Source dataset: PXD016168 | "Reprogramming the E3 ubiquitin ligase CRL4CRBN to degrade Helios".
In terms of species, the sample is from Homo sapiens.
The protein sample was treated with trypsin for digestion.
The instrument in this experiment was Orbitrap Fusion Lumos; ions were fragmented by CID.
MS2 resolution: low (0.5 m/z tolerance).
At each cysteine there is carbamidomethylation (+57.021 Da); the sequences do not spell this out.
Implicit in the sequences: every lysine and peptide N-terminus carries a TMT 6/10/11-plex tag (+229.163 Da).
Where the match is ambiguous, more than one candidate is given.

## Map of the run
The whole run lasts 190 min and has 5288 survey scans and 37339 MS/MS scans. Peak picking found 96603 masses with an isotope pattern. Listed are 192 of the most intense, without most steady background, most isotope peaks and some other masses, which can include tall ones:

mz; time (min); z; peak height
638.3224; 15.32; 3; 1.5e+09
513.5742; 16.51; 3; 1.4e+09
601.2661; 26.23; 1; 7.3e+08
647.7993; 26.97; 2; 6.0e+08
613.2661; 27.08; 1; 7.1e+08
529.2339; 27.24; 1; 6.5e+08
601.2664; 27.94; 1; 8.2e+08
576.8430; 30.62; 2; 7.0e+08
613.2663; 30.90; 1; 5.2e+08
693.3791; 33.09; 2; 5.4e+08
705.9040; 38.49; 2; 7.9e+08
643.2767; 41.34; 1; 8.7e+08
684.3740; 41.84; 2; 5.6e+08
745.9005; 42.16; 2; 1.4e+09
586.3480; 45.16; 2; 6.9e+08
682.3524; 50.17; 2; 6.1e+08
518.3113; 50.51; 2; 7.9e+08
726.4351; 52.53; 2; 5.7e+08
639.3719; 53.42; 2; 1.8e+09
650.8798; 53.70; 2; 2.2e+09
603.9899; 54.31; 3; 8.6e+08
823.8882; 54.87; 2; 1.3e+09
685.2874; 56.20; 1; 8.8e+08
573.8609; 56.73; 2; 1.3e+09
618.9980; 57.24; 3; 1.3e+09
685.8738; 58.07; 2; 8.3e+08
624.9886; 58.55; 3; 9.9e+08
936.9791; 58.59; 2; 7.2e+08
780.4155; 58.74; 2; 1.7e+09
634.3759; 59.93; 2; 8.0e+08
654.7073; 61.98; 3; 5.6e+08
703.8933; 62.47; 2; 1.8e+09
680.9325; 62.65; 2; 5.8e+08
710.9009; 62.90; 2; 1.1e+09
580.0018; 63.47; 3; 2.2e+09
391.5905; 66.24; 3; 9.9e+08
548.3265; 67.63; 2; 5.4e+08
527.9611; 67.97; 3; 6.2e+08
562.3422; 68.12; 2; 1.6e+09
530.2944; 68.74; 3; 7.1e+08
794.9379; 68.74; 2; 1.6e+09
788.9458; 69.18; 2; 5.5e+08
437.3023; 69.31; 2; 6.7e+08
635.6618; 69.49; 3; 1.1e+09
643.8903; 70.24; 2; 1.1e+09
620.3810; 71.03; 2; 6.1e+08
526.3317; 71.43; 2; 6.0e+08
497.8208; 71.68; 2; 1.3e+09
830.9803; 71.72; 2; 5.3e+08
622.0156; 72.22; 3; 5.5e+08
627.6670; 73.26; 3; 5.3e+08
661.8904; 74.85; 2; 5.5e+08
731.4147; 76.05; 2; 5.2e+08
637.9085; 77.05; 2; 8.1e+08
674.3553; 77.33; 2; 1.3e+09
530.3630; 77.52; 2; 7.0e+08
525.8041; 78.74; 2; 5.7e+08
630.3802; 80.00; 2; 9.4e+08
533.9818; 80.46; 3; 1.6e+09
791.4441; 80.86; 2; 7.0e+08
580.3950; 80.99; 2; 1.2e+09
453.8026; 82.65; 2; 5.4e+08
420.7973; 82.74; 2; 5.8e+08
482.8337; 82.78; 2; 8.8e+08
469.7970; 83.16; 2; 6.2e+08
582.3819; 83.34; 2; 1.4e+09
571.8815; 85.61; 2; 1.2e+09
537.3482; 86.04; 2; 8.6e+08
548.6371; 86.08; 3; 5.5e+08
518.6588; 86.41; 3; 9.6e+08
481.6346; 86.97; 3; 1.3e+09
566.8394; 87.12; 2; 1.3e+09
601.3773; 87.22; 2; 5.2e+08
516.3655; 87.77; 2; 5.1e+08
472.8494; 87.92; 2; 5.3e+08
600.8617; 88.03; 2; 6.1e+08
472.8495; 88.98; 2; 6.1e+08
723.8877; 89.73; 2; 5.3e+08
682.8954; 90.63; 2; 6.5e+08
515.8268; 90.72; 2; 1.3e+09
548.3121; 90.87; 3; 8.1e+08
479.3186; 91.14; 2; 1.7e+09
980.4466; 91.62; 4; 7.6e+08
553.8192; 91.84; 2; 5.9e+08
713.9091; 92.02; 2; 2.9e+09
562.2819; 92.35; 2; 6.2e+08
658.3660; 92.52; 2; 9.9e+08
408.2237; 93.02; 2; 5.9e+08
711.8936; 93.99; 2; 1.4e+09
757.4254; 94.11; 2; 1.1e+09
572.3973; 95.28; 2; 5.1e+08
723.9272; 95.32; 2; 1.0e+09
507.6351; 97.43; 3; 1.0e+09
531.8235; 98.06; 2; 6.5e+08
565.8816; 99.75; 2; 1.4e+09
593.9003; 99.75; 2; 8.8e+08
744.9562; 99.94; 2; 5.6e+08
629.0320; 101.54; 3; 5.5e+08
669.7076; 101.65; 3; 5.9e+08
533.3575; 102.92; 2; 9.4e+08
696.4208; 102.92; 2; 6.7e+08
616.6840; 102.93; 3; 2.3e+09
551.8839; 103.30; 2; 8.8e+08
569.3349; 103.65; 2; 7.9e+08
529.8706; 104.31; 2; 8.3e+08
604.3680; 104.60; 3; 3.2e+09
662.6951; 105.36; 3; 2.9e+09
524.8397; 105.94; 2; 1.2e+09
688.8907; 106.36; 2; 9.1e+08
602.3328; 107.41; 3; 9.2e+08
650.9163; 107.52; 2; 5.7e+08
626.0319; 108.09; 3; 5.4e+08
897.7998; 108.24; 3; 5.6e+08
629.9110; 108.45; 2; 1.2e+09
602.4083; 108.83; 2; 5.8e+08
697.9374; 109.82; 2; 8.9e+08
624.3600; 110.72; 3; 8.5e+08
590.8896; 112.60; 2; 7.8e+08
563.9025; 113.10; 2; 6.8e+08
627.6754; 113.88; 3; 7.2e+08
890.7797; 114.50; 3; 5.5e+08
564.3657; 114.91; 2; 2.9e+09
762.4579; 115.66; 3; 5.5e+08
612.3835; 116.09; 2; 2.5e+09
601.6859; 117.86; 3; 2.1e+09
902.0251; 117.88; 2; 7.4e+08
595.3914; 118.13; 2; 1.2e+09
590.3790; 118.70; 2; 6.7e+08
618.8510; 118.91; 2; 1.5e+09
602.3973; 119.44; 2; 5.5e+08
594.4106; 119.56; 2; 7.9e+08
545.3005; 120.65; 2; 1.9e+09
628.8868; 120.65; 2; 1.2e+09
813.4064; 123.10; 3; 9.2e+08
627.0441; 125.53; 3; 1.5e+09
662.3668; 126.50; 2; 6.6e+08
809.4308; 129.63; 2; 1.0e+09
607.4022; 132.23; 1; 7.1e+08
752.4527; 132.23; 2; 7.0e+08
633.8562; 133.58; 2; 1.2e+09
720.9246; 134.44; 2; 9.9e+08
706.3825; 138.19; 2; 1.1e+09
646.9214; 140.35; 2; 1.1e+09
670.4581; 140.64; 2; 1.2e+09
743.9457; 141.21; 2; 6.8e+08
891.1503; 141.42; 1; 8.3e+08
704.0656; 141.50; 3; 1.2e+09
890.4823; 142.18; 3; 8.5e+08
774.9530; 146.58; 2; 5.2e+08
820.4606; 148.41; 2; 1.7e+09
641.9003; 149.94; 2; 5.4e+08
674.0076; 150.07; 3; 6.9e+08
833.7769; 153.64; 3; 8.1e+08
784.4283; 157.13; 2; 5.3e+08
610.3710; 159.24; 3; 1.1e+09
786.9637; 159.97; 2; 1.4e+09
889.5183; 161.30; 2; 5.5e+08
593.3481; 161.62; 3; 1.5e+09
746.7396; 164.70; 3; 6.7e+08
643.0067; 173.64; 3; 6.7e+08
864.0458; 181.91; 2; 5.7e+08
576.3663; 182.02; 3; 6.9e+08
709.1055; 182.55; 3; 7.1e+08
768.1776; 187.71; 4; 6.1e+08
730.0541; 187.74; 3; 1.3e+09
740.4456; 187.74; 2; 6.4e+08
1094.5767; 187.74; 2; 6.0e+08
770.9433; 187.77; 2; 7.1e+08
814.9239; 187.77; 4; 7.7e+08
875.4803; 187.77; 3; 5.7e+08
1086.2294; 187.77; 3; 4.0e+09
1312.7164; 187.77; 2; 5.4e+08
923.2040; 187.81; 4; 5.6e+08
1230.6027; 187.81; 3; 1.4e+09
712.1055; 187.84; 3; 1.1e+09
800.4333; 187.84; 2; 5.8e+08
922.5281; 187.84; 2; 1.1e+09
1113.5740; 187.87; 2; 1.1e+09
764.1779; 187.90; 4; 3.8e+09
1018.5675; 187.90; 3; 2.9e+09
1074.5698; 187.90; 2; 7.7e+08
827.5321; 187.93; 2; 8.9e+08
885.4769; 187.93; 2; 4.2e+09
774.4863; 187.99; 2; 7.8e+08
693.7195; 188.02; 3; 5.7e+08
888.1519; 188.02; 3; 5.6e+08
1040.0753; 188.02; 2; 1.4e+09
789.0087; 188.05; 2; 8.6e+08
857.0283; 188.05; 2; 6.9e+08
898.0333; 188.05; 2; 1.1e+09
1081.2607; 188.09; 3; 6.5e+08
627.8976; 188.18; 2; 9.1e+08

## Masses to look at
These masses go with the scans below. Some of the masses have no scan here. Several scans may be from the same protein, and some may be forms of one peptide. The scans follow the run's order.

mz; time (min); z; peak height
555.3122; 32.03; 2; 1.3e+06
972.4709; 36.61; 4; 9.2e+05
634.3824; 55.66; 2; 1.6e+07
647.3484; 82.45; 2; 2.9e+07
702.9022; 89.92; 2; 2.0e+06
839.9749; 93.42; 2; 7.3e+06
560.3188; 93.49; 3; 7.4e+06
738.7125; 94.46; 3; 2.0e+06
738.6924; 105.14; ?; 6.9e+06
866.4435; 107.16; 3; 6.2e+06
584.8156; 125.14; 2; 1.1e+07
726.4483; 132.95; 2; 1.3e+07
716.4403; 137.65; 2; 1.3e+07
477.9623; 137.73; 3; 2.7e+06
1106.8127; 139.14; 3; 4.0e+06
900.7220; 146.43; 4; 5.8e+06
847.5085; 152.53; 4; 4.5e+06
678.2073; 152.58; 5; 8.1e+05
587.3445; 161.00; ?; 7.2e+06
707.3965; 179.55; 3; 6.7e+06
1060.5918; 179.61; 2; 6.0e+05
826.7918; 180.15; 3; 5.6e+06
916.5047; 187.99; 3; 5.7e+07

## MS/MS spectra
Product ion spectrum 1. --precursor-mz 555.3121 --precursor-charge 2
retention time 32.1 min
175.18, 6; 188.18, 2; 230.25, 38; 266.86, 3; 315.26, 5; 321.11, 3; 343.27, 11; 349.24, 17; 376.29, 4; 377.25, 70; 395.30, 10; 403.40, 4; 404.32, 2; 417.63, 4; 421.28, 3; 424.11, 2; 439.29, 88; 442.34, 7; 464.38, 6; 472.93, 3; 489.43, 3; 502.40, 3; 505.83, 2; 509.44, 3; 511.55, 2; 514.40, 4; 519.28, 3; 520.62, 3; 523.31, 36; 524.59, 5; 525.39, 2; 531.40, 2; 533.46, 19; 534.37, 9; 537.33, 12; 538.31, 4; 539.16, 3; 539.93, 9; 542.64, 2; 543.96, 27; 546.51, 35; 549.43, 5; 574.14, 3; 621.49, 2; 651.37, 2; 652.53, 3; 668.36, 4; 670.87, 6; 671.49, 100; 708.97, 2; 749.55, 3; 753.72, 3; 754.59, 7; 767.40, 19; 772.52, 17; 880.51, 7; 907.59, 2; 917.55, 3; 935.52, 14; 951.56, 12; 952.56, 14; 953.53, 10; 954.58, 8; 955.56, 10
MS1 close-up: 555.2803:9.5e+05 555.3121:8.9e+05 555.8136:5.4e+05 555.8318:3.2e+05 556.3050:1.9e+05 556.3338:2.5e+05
Proposed sequence: IVNDTYR
Posterior probability: 95%
Peak labels:
y1	175.18
a1	315.26
b1	343.27
y3-H2O	421.28
y3	439.29
b2	442.34
y4-NH3	537.33
prec-H2O++	546.51
y5-NH3	651.37
y5	668.36
b4	671.49
y6	767.40
b5	772.52
b6-H2O	917.55
b6	935.52

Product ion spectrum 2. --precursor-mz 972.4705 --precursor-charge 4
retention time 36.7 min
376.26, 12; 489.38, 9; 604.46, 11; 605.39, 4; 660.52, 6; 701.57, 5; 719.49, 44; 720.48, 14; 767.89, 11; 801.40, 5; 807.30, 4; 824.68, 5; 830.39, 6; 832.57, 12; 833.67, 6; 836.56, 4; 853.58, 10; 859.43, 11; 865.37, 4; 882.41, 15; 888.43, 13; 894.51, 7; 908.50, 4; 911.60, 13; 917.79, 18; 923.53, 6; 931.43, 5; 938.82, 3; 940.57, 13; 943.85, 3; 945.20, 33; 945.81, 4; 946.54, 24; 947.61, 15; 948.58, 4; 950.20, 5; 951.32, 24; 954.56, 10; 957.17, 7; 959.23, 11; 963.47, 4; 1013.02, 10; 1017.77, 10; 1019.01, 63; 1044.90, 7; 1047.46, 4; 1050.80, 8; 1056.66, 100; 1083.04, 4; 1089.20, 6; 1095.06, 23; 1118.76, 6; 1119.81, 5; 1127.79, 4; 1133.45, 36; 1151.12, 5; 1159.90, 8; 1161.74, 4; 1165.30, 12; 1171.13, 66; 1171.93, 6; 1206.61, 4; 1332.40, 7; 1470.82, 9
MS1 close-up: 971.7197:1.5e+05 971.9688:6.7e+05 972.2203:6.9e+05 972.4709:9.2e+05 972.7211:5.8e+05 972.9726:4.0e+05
Proposed sequence: EQHQHSDLDSNQTHSSGTVTSSSSTANIDDLK at M+2
Posterior probability: 98%
Peak labels:
y1	376.26
y2	489.38
y3	604.46
y3 isotope	605.39
b9++	660.52
y4	719.49
y4 isotope	720.48
y5	832.57
y5 isotope	833.67
y6	946.54
y6 isotope	947.61
y7	1017.77
y8	1118.76
y8 isotope	1119.81
b19++	1159.90

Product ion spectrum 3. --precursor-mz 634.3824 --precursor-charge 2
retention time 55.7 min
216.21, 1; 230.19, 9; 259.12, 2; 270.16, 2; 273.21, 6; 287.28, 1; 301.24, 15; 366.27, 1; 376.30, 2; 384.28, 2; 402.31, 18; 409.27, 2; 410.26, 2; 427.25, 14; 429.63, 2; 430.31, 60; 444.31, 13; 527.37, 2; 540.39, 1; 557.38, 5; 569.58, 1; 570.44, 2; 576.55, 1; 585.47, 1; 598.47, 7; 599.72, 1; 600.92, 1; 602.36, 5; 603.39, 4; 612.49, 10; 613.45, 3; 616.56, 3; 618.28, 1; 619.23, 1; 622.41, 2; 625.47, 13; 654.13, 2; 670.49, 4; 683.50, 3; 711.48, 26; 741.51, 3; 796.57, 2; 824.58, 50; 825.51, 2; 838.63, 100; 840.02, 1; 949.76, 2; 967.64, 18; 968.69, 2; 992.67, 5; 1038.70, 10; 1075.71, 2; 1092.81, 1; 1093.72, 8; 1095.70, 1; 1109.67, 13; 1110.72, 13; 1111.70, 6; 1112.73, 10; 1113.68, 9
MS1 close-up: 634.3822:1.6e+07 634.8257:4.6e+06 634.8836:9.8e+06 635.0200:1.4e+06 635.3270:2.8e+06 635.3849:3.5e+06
Proposed sequence: AEPAIIPATR
Posterior probability: 99%
Peak labels:
a1	273.21
b1	301.24
a2	402.31
y4-NH3	427.25
b2	430.31
y4	444.31
y5	557.38
a4	570.44
b4	598.47
prec-H2O++	625.47
y6	670.49
a5	683.50
b5	711.48
y7	741.51
b6	824.58
b6 isotope	825.51
y8	838.63
y9-H2O	949.76
y9	967.64
y9 isotope	968.69
b8	992.67
b9	1093.72

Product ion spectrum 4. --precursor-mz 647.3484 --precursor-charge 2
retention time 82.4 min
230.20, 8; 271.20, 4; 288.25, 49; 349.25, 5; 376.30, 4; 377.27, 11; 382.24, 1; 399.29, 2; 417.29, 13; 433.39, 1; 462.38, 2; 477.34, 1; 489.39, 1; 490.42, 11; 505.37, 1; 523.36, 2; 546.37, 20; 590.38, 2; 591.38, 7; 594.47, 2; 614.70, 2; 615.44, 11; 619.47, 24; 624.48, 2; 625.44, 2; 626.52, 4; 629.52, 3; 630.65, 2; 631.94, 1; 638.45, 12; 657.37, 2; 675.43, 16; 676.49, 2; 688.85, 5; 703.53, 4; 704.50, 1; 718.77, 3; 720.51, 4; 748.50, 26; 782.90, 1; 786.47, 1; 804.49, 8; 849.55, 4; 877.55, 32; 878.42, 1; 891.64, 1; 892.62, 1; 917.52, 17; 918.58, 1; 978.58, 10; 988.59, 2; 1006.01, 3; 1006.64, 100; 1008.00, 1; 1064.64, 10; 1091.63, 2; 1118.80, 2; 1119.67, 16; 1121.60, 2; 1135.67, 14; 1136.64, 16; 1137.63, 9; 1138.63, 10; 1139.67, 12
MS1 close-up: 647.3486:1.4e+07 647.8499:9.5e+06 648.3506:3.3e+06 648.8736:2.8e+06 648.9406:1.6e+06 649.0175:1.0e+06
Proposed sequence: FLEEEELR
Posterior probability: 99%
Peak labels:
y2-NH3	271.20
y2	288.25
a1	349.25
b1	377.27
y3-H2O	399.29
y3	417.29
b2	490.42
y4	546.37
a3	591.38
b3	619.47
prec-H2O++	638.45
y5-H2O	657.37
y5	675.43
y5 isotope	676.49
a4	720.51
b4	748.50
y6	804.49
a5	849.55
b5	877.55
b5 isotope	878.42
y7	917.52
y7 isotope	918.58
a6	978.58
b6	1006.64
b7	1119.67

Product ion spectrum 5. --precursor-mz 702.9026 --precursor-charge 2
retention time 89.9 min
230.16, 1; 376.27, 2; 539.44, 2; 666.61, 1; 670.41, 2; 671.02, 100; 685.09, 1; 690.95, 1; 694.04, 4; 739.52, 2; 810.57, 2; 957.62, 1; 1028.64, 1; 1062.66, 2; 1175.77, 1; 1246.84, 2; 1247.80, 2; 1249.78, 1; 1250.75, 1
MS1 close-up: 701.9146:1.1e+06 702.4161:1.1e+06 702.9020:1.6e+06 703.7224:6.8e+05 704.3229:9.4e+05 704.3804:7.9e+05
Proposed sequence: M[+15.9949]AFASIYK
Posterior probability: 90%
Peak labels:
y2	539.44
prec-H2O++	694.04

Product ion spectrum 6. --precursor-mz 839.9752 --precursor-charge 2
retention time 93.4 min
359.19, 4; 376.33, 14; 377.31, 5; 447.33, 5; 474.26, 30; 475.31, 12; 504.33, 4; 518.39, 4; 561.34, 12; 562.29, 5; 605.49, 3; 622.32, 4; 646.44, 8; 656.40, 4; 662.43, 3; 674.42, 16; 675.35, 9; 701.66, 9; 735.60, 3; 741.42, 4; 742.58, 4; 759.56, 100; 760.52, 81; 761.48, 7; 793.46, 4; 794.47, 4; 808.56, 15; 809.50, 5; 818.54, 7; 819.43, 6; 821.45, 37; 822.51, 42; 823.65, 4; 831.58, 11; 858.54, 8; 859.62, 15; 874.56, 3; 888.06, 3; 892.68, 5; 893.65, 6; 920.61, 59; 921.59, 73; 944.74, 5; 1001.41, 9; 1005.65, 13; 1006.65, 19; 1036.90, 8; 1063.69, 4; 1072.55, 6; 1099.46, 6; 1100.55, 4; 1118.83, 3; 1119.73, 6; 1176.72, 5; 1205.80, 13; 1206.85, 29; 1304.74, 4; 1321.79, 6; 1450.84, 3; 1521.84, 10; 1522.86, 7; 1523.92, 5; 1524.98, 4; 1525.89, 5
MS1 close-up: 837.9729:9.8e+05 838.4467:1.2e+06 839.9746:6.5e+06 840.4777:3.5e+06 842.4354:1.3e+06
Proposed sequence: EDSIFVPGTQK
Posterior probability: 99%
Peak labels:
b1	359.19
y1	376.33
y1 isotope	377.31
b2	474.26
b2 isotope	475.31
y2	504.33
b3	561.34
b3 isotope	562.29
y3	605.49
a4	646.44
b4-H2O	656.40
y4	662.43
b4	674.42
b4 isotope	675.35
y5-H2O	741.42
y5	759.56
a5	793.46
b5	821.45
y6	858.54
b6	920.61
y7	1005.65
y8	1118.83
y9	1205.80

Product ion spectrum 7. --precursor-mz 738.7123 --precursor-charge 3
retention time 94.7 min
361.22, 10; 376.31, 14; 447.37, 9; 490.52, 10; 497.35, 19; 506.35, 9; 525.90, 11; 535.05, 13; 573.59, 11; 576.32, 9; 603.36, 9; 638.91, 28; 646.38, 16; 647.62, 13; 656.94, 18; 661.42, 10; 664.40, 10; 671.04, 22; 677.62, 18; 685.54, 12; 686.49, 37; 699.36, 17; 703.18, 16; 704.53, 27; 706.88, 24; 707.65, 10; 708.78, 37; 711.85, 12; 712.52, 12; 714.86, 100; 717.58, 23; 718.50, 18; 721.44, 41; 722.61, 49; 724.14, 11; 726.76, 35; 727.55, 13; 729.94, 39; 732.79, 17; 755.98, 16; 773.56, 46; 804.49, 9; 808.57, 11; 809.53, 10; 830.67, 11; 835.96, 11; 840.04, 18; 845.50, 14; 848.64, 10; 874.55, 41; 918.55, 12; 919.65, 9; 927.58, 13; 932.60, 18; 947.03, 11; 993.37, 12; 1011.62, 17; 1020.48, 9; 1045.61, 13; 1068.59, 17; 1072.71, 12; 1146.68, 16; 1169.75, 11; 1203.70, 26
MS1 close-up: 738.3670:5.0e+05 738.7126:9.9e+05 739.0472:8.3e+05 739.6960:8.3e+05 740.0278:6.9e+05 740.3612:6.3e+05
Proposed sequence: PNCIMSLTGHTSPVESVR
Posterior probability: 99%
Peak labels:
y3	361.22
y9++	506.35
y10++	535.05
b10++	671.04
y13++	685.54
y6	686.49
b11++	721.44
b12-H2O++	755.98
y7	773.56
b13-H2O++	804.49
b5	845.50
y8	874.55
b15-H2O++	918.55
b15++	927.58
b6	932.60
y9	1011.62
b7	1045.61
y10	1068.59
b8	1146.68
y11	1169.75
b9	1203.70

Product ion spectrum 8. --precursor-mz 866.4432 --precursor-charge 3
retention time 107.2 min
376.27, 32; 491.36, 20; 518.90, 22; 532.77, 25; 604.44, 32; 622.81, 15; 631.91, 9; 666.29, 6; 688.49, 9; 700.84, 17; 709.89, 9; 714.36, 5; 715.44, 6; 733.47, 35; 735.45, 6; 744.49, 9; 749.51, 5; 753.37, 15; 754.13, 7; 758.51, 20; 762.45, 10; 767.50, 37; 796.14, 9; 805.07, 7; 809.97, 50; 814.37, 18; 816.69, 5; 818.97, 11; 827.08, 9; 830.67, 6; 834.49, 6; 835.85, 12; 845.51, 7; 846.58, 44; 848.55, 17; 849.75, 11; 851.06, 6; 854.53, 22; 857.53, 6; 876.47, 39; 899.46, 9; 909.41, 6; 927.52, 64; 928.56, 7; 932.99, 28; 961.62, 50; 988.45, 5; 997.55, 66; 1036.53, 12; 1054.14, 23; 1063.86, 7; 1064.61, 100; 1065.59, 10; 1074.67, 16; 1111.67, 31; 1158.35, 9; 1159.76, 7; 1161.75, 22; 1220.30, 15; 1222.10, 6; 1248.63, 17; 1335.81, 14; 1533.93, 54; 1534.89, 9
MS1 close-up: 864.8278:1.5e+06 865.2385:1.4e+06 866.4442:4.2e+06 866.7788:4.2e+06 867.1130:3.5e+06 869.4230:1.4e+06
Proposed sequence: SCYSSLHPTSSSIDLELDK
Posterior probability: 99%
Peak labels:
y1	376.27
y2	491.36
b7++	532.77
y3	604.44
b9-H2O++	622.81
b9++	631.91
b10-H2O++	666.29
b11-H2O++ or y11-H2O++	709.89
y4-H2O	715.44
y4	733.47
b12-H2O++	753.37
y12-H2O++	758.51
b12++	762.45
y12++	767.50
b13-H2O++	809.97
b5	814.37
b13++	818.97
y13-H2O++	827.08
y13++	835.85
y5	846.58
b14++	876.47
b6-H2O	909.41
b6	927.52
b6 isotope	928.56
b15++	932.99
y6	961.62
b16-H2O++	988.45
b16++	997.55
a7	1036.53
b17++	1054.14
b7	1064.61
b7 isotope	1065.59
y7	1074.67
b18++	1111.67
y8	1161.75
y9	1248.63
y10	1335.81
y12	1533.93
y12 isotope	1534.89

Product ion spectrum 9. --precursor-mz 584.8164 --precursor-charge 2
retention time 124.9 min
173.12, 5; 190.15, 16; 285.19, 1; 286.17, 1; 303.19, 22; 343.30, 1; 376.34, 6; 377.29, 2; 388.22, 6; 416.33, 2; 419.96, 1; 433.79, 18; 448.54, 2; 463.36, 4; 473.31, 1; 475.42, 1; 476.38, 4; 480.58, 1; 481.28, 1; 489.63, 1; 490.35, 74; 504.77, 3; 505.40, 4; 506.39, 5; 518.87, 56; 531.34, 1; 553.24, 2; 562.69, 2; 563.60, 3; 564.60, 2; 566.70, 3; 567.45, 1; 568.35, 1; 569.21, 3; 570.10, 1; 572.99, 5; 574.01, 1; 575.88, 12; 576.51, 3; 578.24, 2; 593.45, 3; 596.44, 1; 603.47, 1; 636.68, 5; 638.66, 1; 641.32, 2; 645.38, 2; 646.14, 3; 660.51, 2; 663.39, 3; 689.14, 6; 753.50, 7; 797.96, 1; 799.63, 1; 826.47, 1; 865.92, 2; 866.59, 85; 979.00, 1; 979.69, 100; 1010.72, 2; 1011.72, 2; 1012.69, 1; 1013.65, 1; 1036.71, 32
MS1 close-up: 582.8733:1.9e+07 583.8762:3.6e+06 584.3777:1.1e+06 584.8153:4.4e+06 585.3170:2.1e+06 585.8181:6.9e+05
Proposed sequence: LYSCIIGN
Posterior probability: 99%
Peak labels:
y2-NH3	173.12
y2	190.15
y3	303.19
y4	416.33
b2	506.39
prec-H2O++	575.88
b3	593.45
y6-H2O	645.38
y6	663.39
b4	753.50
b5	866.59
b6	979.69
b7	1036.71

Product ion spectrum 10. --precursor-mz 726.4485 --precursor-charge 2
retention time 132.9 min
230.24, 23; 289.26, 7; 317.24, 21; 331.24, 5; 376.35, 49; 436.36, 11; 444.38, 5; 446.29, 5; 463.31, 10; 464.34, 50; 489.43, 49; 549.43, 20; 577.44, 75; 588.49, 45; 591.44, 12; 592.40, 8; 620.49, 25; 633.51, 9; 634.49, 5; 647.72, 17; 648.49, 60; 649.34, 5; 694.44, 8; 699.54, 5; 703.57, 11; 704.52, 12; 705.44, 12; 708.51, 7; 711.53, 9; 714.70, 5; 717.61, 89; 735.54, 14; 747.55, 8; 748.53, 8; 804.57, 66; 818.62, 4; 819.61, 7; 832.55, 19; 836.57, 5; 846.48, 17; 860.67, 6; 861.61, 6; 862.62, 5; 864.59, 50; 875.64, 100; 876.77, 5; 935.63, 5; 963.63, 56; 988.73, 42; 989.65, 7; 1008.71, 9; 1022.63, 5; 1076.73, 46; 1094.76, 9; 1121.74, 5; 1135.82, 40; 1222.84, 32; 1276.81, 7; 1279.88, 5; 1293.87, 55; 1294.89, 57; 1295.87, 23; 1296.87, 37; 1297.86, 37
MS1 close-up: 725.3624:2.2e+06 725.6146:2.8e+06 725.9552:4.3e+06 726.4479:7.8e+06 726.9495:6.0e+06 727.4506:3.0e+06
Proposed sequence: SFIASEVLK
Posterior probability: 99%
Peak labels:
a1	289.26
b1	317.24
y1	376.35
a2	436.36
b2-H2O	446.29
b2	464.34
y2	489.43
a3	549.43
b3	577.44
y3	588.49
a4	620.49
b4	648.49
b4 isotope	649.34
y4-H2O	699.54
b5	735.54
y5	804.57
a6	836.57
b6-H2O	846.48
b6	864.59
y6	875.64
y6 isotope	876.77
a7	935.63
b7	963.63
y7	988.73
y7 isotope	989.65
b8	1076.73
y8	1135.82

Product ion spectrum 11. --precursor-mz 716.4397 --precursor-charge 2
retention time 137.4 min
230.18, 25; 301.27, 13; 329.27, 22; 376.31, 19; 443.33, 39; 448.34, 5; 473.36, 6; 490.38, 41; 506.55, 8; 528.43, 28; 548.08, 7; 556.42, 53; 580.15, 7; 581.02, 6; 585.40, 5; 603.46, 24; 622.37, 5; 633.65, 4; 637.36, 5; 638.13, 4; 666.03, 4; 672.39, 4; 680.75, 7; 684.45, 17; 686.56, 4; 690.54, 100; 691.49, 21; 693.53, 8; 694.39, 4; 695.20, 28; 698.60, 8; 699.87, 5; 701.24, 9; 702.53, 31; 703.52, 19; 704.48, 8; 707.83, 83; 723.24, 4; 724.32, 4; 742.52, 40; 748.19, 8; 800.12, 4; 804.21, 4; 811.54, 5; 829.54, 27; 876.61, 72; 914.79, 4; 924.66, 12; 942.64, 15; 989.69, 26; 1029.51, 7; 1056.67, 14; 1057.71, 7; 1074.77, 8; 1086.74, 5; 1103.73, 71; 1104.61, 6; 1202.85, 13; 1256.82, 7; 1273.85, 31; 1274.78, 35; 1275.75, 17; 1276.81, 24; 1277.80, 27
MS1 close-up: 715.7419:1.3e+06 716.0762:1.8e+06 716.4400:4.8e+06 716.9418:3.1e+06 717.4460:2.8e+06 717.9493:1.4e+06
Proposed sequence: VNLWSINK
Posterior probability: 99%
Peak labels:
a1	301.27
b1	329.27
y1	376.31
b2	443.33
y2-NH3	473.36
y2	490.38
a3	528.43
b3	556.42
y3-H2O	585.40
y3	603.46
y4-H2O	672.39
y4	690.54
y4 isotope	691.49
prec-H2O++	707.83
b4	742.52
b5-H2O	811.54
b5	829.54
y5	876.61
b6-H2O	924.66
b6	942.64
y6	989.69
b7	1056.67
b7 isotope	1057.71
y7-NH3	1086.74
y7	1103.73
y7 isotope	1104.61

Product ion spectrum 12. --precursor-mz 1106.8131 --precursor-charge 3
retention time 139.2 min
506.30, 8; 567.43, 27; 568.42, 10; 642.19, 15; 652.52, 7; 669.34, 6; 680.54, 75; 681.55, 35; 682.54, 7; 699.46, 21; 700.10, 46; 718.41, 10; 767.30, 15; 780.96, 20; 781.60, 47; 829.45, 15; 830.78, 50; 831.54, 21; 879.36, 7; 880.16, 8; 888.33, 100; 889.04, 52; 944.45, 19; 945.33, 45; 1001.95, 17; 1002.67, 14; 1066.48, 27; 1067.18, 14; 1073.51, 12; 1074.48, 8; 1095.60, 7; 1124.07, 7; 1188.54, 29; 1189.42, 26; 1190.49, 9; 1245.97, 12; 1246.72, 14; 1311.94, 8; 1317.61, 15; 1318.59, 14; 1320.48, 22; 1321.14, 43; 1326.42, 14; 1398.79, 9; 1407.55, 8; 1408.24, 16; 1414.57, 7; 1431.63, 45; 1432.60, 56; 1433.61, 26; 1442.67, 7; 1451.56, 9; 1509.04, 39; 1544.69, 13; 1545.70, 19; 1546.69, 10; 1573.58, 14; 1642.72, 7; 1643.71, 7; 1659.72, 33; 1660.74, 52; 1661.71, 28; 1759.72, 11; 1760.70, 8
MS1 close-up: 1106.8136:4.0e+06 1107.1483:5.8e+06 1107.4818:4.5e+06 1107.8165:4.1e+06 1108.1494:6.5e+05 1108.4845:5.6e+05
Proposed sequence: ISHIPENFDDYVDINEDEDCYSDER
Posterior probability: 99%
Peak labels:
y4	506.30
b3	567.43
b3 isotope	568.42
b9++	642.19
a4	652.52
y5	669.34
b4	680.54
b4 isotope	681.55
b10++	699.46
b11++	780.96
y6	829.45
b12++ or y13++	830.78
y14++	880.16
b13++	888.33
y7	944.45
b15++	1001.95
b7-H2O	1002.67
b16++	1066.48
y8	1073.51
y8 isotope	1074.48
y9	1188.54
y9 isotope	1189.42
b19++	1245.97
y10	1317.61
y10 isotope	1318.59
y21++	1320.48
b21++	1407.55
y11-NH3	1414.57
y11	1431.63
y12	1544.69
y13-NH3	1642.72
y13-NH3 isotope	1643.71
y13	1659.72

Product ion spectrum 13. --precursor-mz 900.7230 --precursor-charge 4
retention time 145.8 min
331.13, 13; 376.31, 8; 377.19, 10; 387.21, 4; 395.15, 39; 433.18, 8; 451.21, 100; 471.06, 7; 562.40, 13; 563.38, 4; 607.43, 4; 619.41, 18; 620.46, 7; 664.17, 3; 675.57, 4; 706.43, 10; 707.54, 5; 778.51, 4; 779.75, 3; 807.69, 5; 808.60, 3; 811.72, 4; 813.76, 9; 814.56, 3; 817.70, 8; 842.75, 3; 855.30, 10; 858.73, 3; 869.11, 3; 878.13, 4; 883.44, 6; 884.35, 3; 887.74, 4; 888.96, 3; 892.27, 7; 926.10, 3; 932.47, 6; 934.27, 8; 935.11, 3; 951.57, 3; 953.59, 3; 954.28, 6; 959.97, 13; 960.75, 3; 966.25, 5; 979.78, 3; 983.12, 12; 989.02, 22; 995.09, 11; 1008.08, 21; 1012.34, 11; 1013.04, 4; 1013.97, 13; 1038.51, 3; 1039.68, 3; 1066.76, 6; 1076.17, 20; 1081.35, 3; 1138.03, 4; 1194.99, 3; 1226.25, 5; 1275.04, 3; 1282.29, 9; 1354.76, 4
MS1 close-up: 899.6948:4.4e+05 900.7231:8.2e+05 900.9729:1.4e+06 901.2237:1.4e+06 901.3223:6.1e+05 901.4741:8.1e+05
Proposed sequence: SQHSGVDICINNAGLARPDTLLSGSTSGWK
Posterior probability: 99%
Peak labels:
y1	376.31
y2	562.40
y2 isotope	563.38
b9++	607.43
y3	619.41
y3 isotope	620.46
y4	706.43
y4 isotope	707.54
b13++	813.76
b16++	934.27
y7	951.57
b17++	1012.34
b28+++	1013.97
y8	1038.51
y8 isotope	1039.68

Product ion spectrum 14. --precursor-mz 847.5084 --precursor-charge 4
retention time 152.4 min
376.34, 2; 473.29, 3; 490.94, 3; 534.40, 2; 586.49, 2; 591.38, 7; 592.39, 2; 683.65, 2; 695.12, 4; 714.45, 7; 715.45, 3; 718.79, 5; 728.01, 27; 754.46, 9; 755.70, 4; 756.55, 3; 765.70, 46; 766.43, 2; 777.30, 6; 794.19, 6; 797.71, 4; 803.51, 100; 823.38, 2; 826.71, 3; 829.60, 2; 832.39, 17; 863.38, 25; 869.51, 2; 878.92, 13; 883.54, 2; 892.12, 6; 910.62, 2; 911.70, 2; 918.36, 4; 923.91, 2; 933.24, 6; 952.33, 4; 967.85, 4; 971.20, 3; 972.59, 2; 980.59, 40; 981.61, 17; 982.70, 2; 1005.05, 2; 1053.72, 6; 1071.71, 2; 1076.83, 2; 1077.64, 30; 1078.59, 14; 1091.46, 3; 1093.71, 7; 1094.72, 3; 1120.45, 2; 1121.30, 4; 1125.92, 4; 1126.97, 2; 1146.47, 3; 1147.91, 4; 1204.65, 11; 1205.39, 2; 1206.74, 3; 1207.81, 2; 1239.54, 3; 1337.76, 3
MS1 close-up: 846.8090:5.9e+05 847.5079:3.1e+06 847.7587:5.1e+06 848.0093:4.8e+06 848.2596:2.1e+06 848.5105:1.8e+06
Proposed sequence: GGEIQPVSVKVGDKVLLPEYGGTK
Posterior probability: 99%
Peak labels:
y1	376.34
b3	473.29
y7++	490.94
y3	534.40
y4	591.38
y4 isotope	592.39
b5	714.45
b5 isotope	715.45
y5	754.46
b16+++	765.70
b17+++	803.51
y11++	832.39
b13++	863.38
b19+++	878.92
y6	883.54
b7	910.62
y14++	967.85
y7	980.59
y7 isotope	981.61
y8	1093.71
y8 isotope	1094.72
y15++	1146.47
b16++	1147.91
b17++	1204.65
y9	1206.74
y9 isotope	1207.81
y17++	1239.54

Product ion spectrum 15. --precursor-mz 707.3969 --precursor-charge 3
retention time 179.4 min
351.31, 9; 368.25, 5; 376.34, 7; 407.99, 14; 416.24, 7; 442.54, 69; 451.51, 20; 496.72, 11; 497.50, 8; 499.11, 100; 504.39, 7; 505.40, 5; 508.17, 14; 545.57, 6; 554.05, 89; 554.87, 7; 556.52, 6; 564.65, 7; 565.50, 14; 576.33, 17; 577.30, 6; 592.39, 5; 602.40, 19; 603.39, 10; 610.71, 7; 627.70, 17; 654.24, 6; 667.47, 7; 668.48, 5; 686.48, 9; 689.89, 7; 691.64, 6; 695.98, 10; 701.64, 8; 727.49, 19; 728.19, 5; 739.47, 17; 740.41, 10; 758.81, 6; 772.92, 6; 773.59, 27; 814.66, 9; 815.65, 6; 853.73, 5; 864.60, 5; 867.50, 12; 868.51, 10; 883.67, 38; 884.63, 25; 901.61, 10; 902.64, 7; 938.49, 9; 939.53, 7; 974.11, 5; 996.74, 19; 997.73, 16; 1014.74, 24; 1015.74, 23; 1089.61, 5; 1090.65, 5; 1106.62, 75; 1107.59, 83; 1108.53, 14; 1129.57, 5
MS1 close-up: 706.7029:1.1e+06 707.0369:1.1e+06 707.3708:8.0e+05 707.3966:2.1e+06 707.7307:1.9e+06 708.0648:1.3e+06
Proposed sequence: TASLVLSLPAAQYCLQR
Posterior probability: 99%
Peak labels:
b5++	351.31
b6++	407.99
y3	416.24
b7++	451.51
b8-H2O++	499.11
b8++	508.17
y9++	554.05
b9++	556.52
y4	576.33
y4 isotope	577.30
b4	602.40
b11++	627.70
b12++	691.64
y5	739.47
y5 isotope	740.41
b13++	772.92
b6	814.66
y6	867.50
b7-H2O	883.67
b7-H2O isotope	884.63
b7	901.61
b7 isotope	902.64
y7	938.49
b8-H2O	996.74
b8	1014.74
y9-NH3	1089.61
y9	1106.62

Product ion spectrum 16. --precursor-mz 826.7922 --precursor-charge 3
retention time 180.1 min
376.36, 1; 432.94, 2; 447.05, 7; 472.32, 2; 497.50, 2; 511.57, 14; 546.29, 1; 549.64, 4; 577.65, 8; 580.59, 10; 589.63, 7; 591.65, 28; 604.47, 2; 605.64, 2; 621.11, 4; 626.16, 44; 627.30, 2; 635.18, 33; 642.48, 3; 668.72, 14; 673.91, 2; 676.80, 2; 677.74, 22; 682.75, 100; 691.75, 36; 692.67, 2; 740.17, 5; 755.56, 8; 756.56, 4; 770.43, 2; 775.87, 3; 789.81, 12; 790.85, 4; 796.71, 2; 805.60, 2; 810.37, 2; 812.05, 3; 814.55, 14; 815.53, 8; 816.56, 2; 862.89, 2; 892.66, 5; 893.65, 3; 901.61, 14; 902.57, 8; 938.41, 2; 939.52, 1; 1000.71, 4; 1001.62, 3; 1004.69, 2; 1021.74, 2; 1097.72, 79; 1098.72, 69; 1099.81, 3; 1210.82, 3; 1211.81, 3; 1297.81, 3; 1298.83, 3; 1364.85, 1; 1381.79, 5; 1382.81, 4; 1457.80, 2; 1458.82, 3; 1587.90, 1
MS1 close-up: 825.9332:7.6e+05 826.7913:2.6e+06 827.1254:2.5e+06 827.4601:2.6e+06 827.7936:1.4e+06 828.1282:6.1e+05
Proposed sequence: LELGLHECSLPVSPLGSIATR
Posterior probability: 99%
Peak labels:
b6++	447.05
b2	472.32
b7++	511.57
y11++	549.64
b8++	591.65
y6	604.47
b9++	635.18
b4	642.48
b10-H2O++	682.75
b10++	691.75
b11++	740.17
b5	755.56
b5 isotope	756.56
b12++	789.81
y8	814.55
y8 isotope	815.53
b6	892.66
b6 isotope	893.65
y9	901.61
y9 isotope	902.57
y10	1000.71
b7	1021.74
y11	1097.72
y11 isotope	1098.72
y12	1210.82
y13	1297.81
b10	1381.79
b10 isotope	1382.81
y14	1457.80

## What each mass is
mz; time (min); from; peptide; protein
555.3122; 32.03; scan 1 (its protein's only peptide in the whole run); IVNDTYR; CCNC (rests on one peptide)
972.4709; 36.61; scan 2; EQHQHSDLDSNQTHSSGTVTSSSSTANIDDLK at M+2; CKAP5
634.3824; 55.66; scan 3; AEPAIIPATR; KATNB1
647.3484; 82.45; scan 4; FLEEEELR; CEP63 (or a close relative)
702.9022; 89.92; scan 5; M[+15.9949]AFASIYK; TKT
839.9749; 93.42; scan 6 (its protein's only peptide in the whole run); EDSIFVPGTQK; ADAT1 (rests on one peptide)
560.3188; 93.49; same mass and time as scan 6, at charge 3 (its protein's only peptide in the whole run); EDSIFVPGTQK; ADAT1 (rests on one peptide)
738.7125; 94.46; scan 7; PNCIMSLTGHTSPVESVR; KATNB1
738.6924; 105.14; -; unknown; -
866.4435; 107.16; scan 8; SCYSSLHPTSSSIDLELDK; MTMR3
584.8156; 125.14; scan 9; LYSCIIGN; CKAP5
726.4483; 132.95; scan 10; SFIASEVLK; CEP350
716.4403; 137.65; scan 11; VNLWSINK; KATNB1
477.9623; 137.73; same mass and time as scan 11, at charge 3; VNLWSINK; KATNB1
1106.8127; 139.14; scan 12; ISHIPENFDDYVDINEDEDCYSDER; CEP350
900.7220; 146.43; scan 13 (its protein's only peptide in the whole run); SQHSGVDICINNAGLARPDTLLSGSTSGWK; DHRS11 (rests on one peptide)
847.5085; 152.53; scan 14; GGEIQPVSVKVGDKVLLPEYGGTK; HSPE1
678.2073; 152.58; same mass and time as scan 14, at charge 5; GGEIQPVSVKVGDKVLLPEYGGTK; HSPE1
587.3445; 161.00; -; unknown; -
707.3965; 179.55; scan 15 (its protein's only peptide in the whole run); TASLVLSLPAAQYCLQR; TRABD (rests on one peptide)
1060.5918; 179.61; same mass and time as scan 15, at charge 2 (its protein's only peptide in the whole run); TASLVLSLPAAQYCLQR; TRABD (rests on one peptide)
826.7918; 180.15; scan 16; LELGLHECSLPVSPLGSIATR; CEP63 (or a close relative)
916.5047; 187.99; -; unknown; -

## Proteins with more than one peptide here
- Scans 2 and 9: 2 peptides of Cytoskeleton-associated protein 5 (CKAP5, Q14008). These scans cover residues 1613-1620 and 1990-2021 of its 2032 residues.
- Scans 3, 7 and 11: 3 peptides of Katanin p80 WD40 repeat-containing subunit B1 (KATNB1, Q9BVA0). These scans cover residues 45-70 and 450-459 of its 655 residues.
- Scans 4 and 16: 2 peptides of Isoform 2 of Centrosomal protein of 63 kDa (CEP63, Q96MT8-2). These scans cover residues 483-511 of its 541 residues. Each could also come from a close relative.
- Scans 10 and 12: 2 peptides of Centrosome-associated protein 350 (CEP350, Q5VT06). These scans cover residues 2563-2587 and 3023-3031 of its 3117 residues.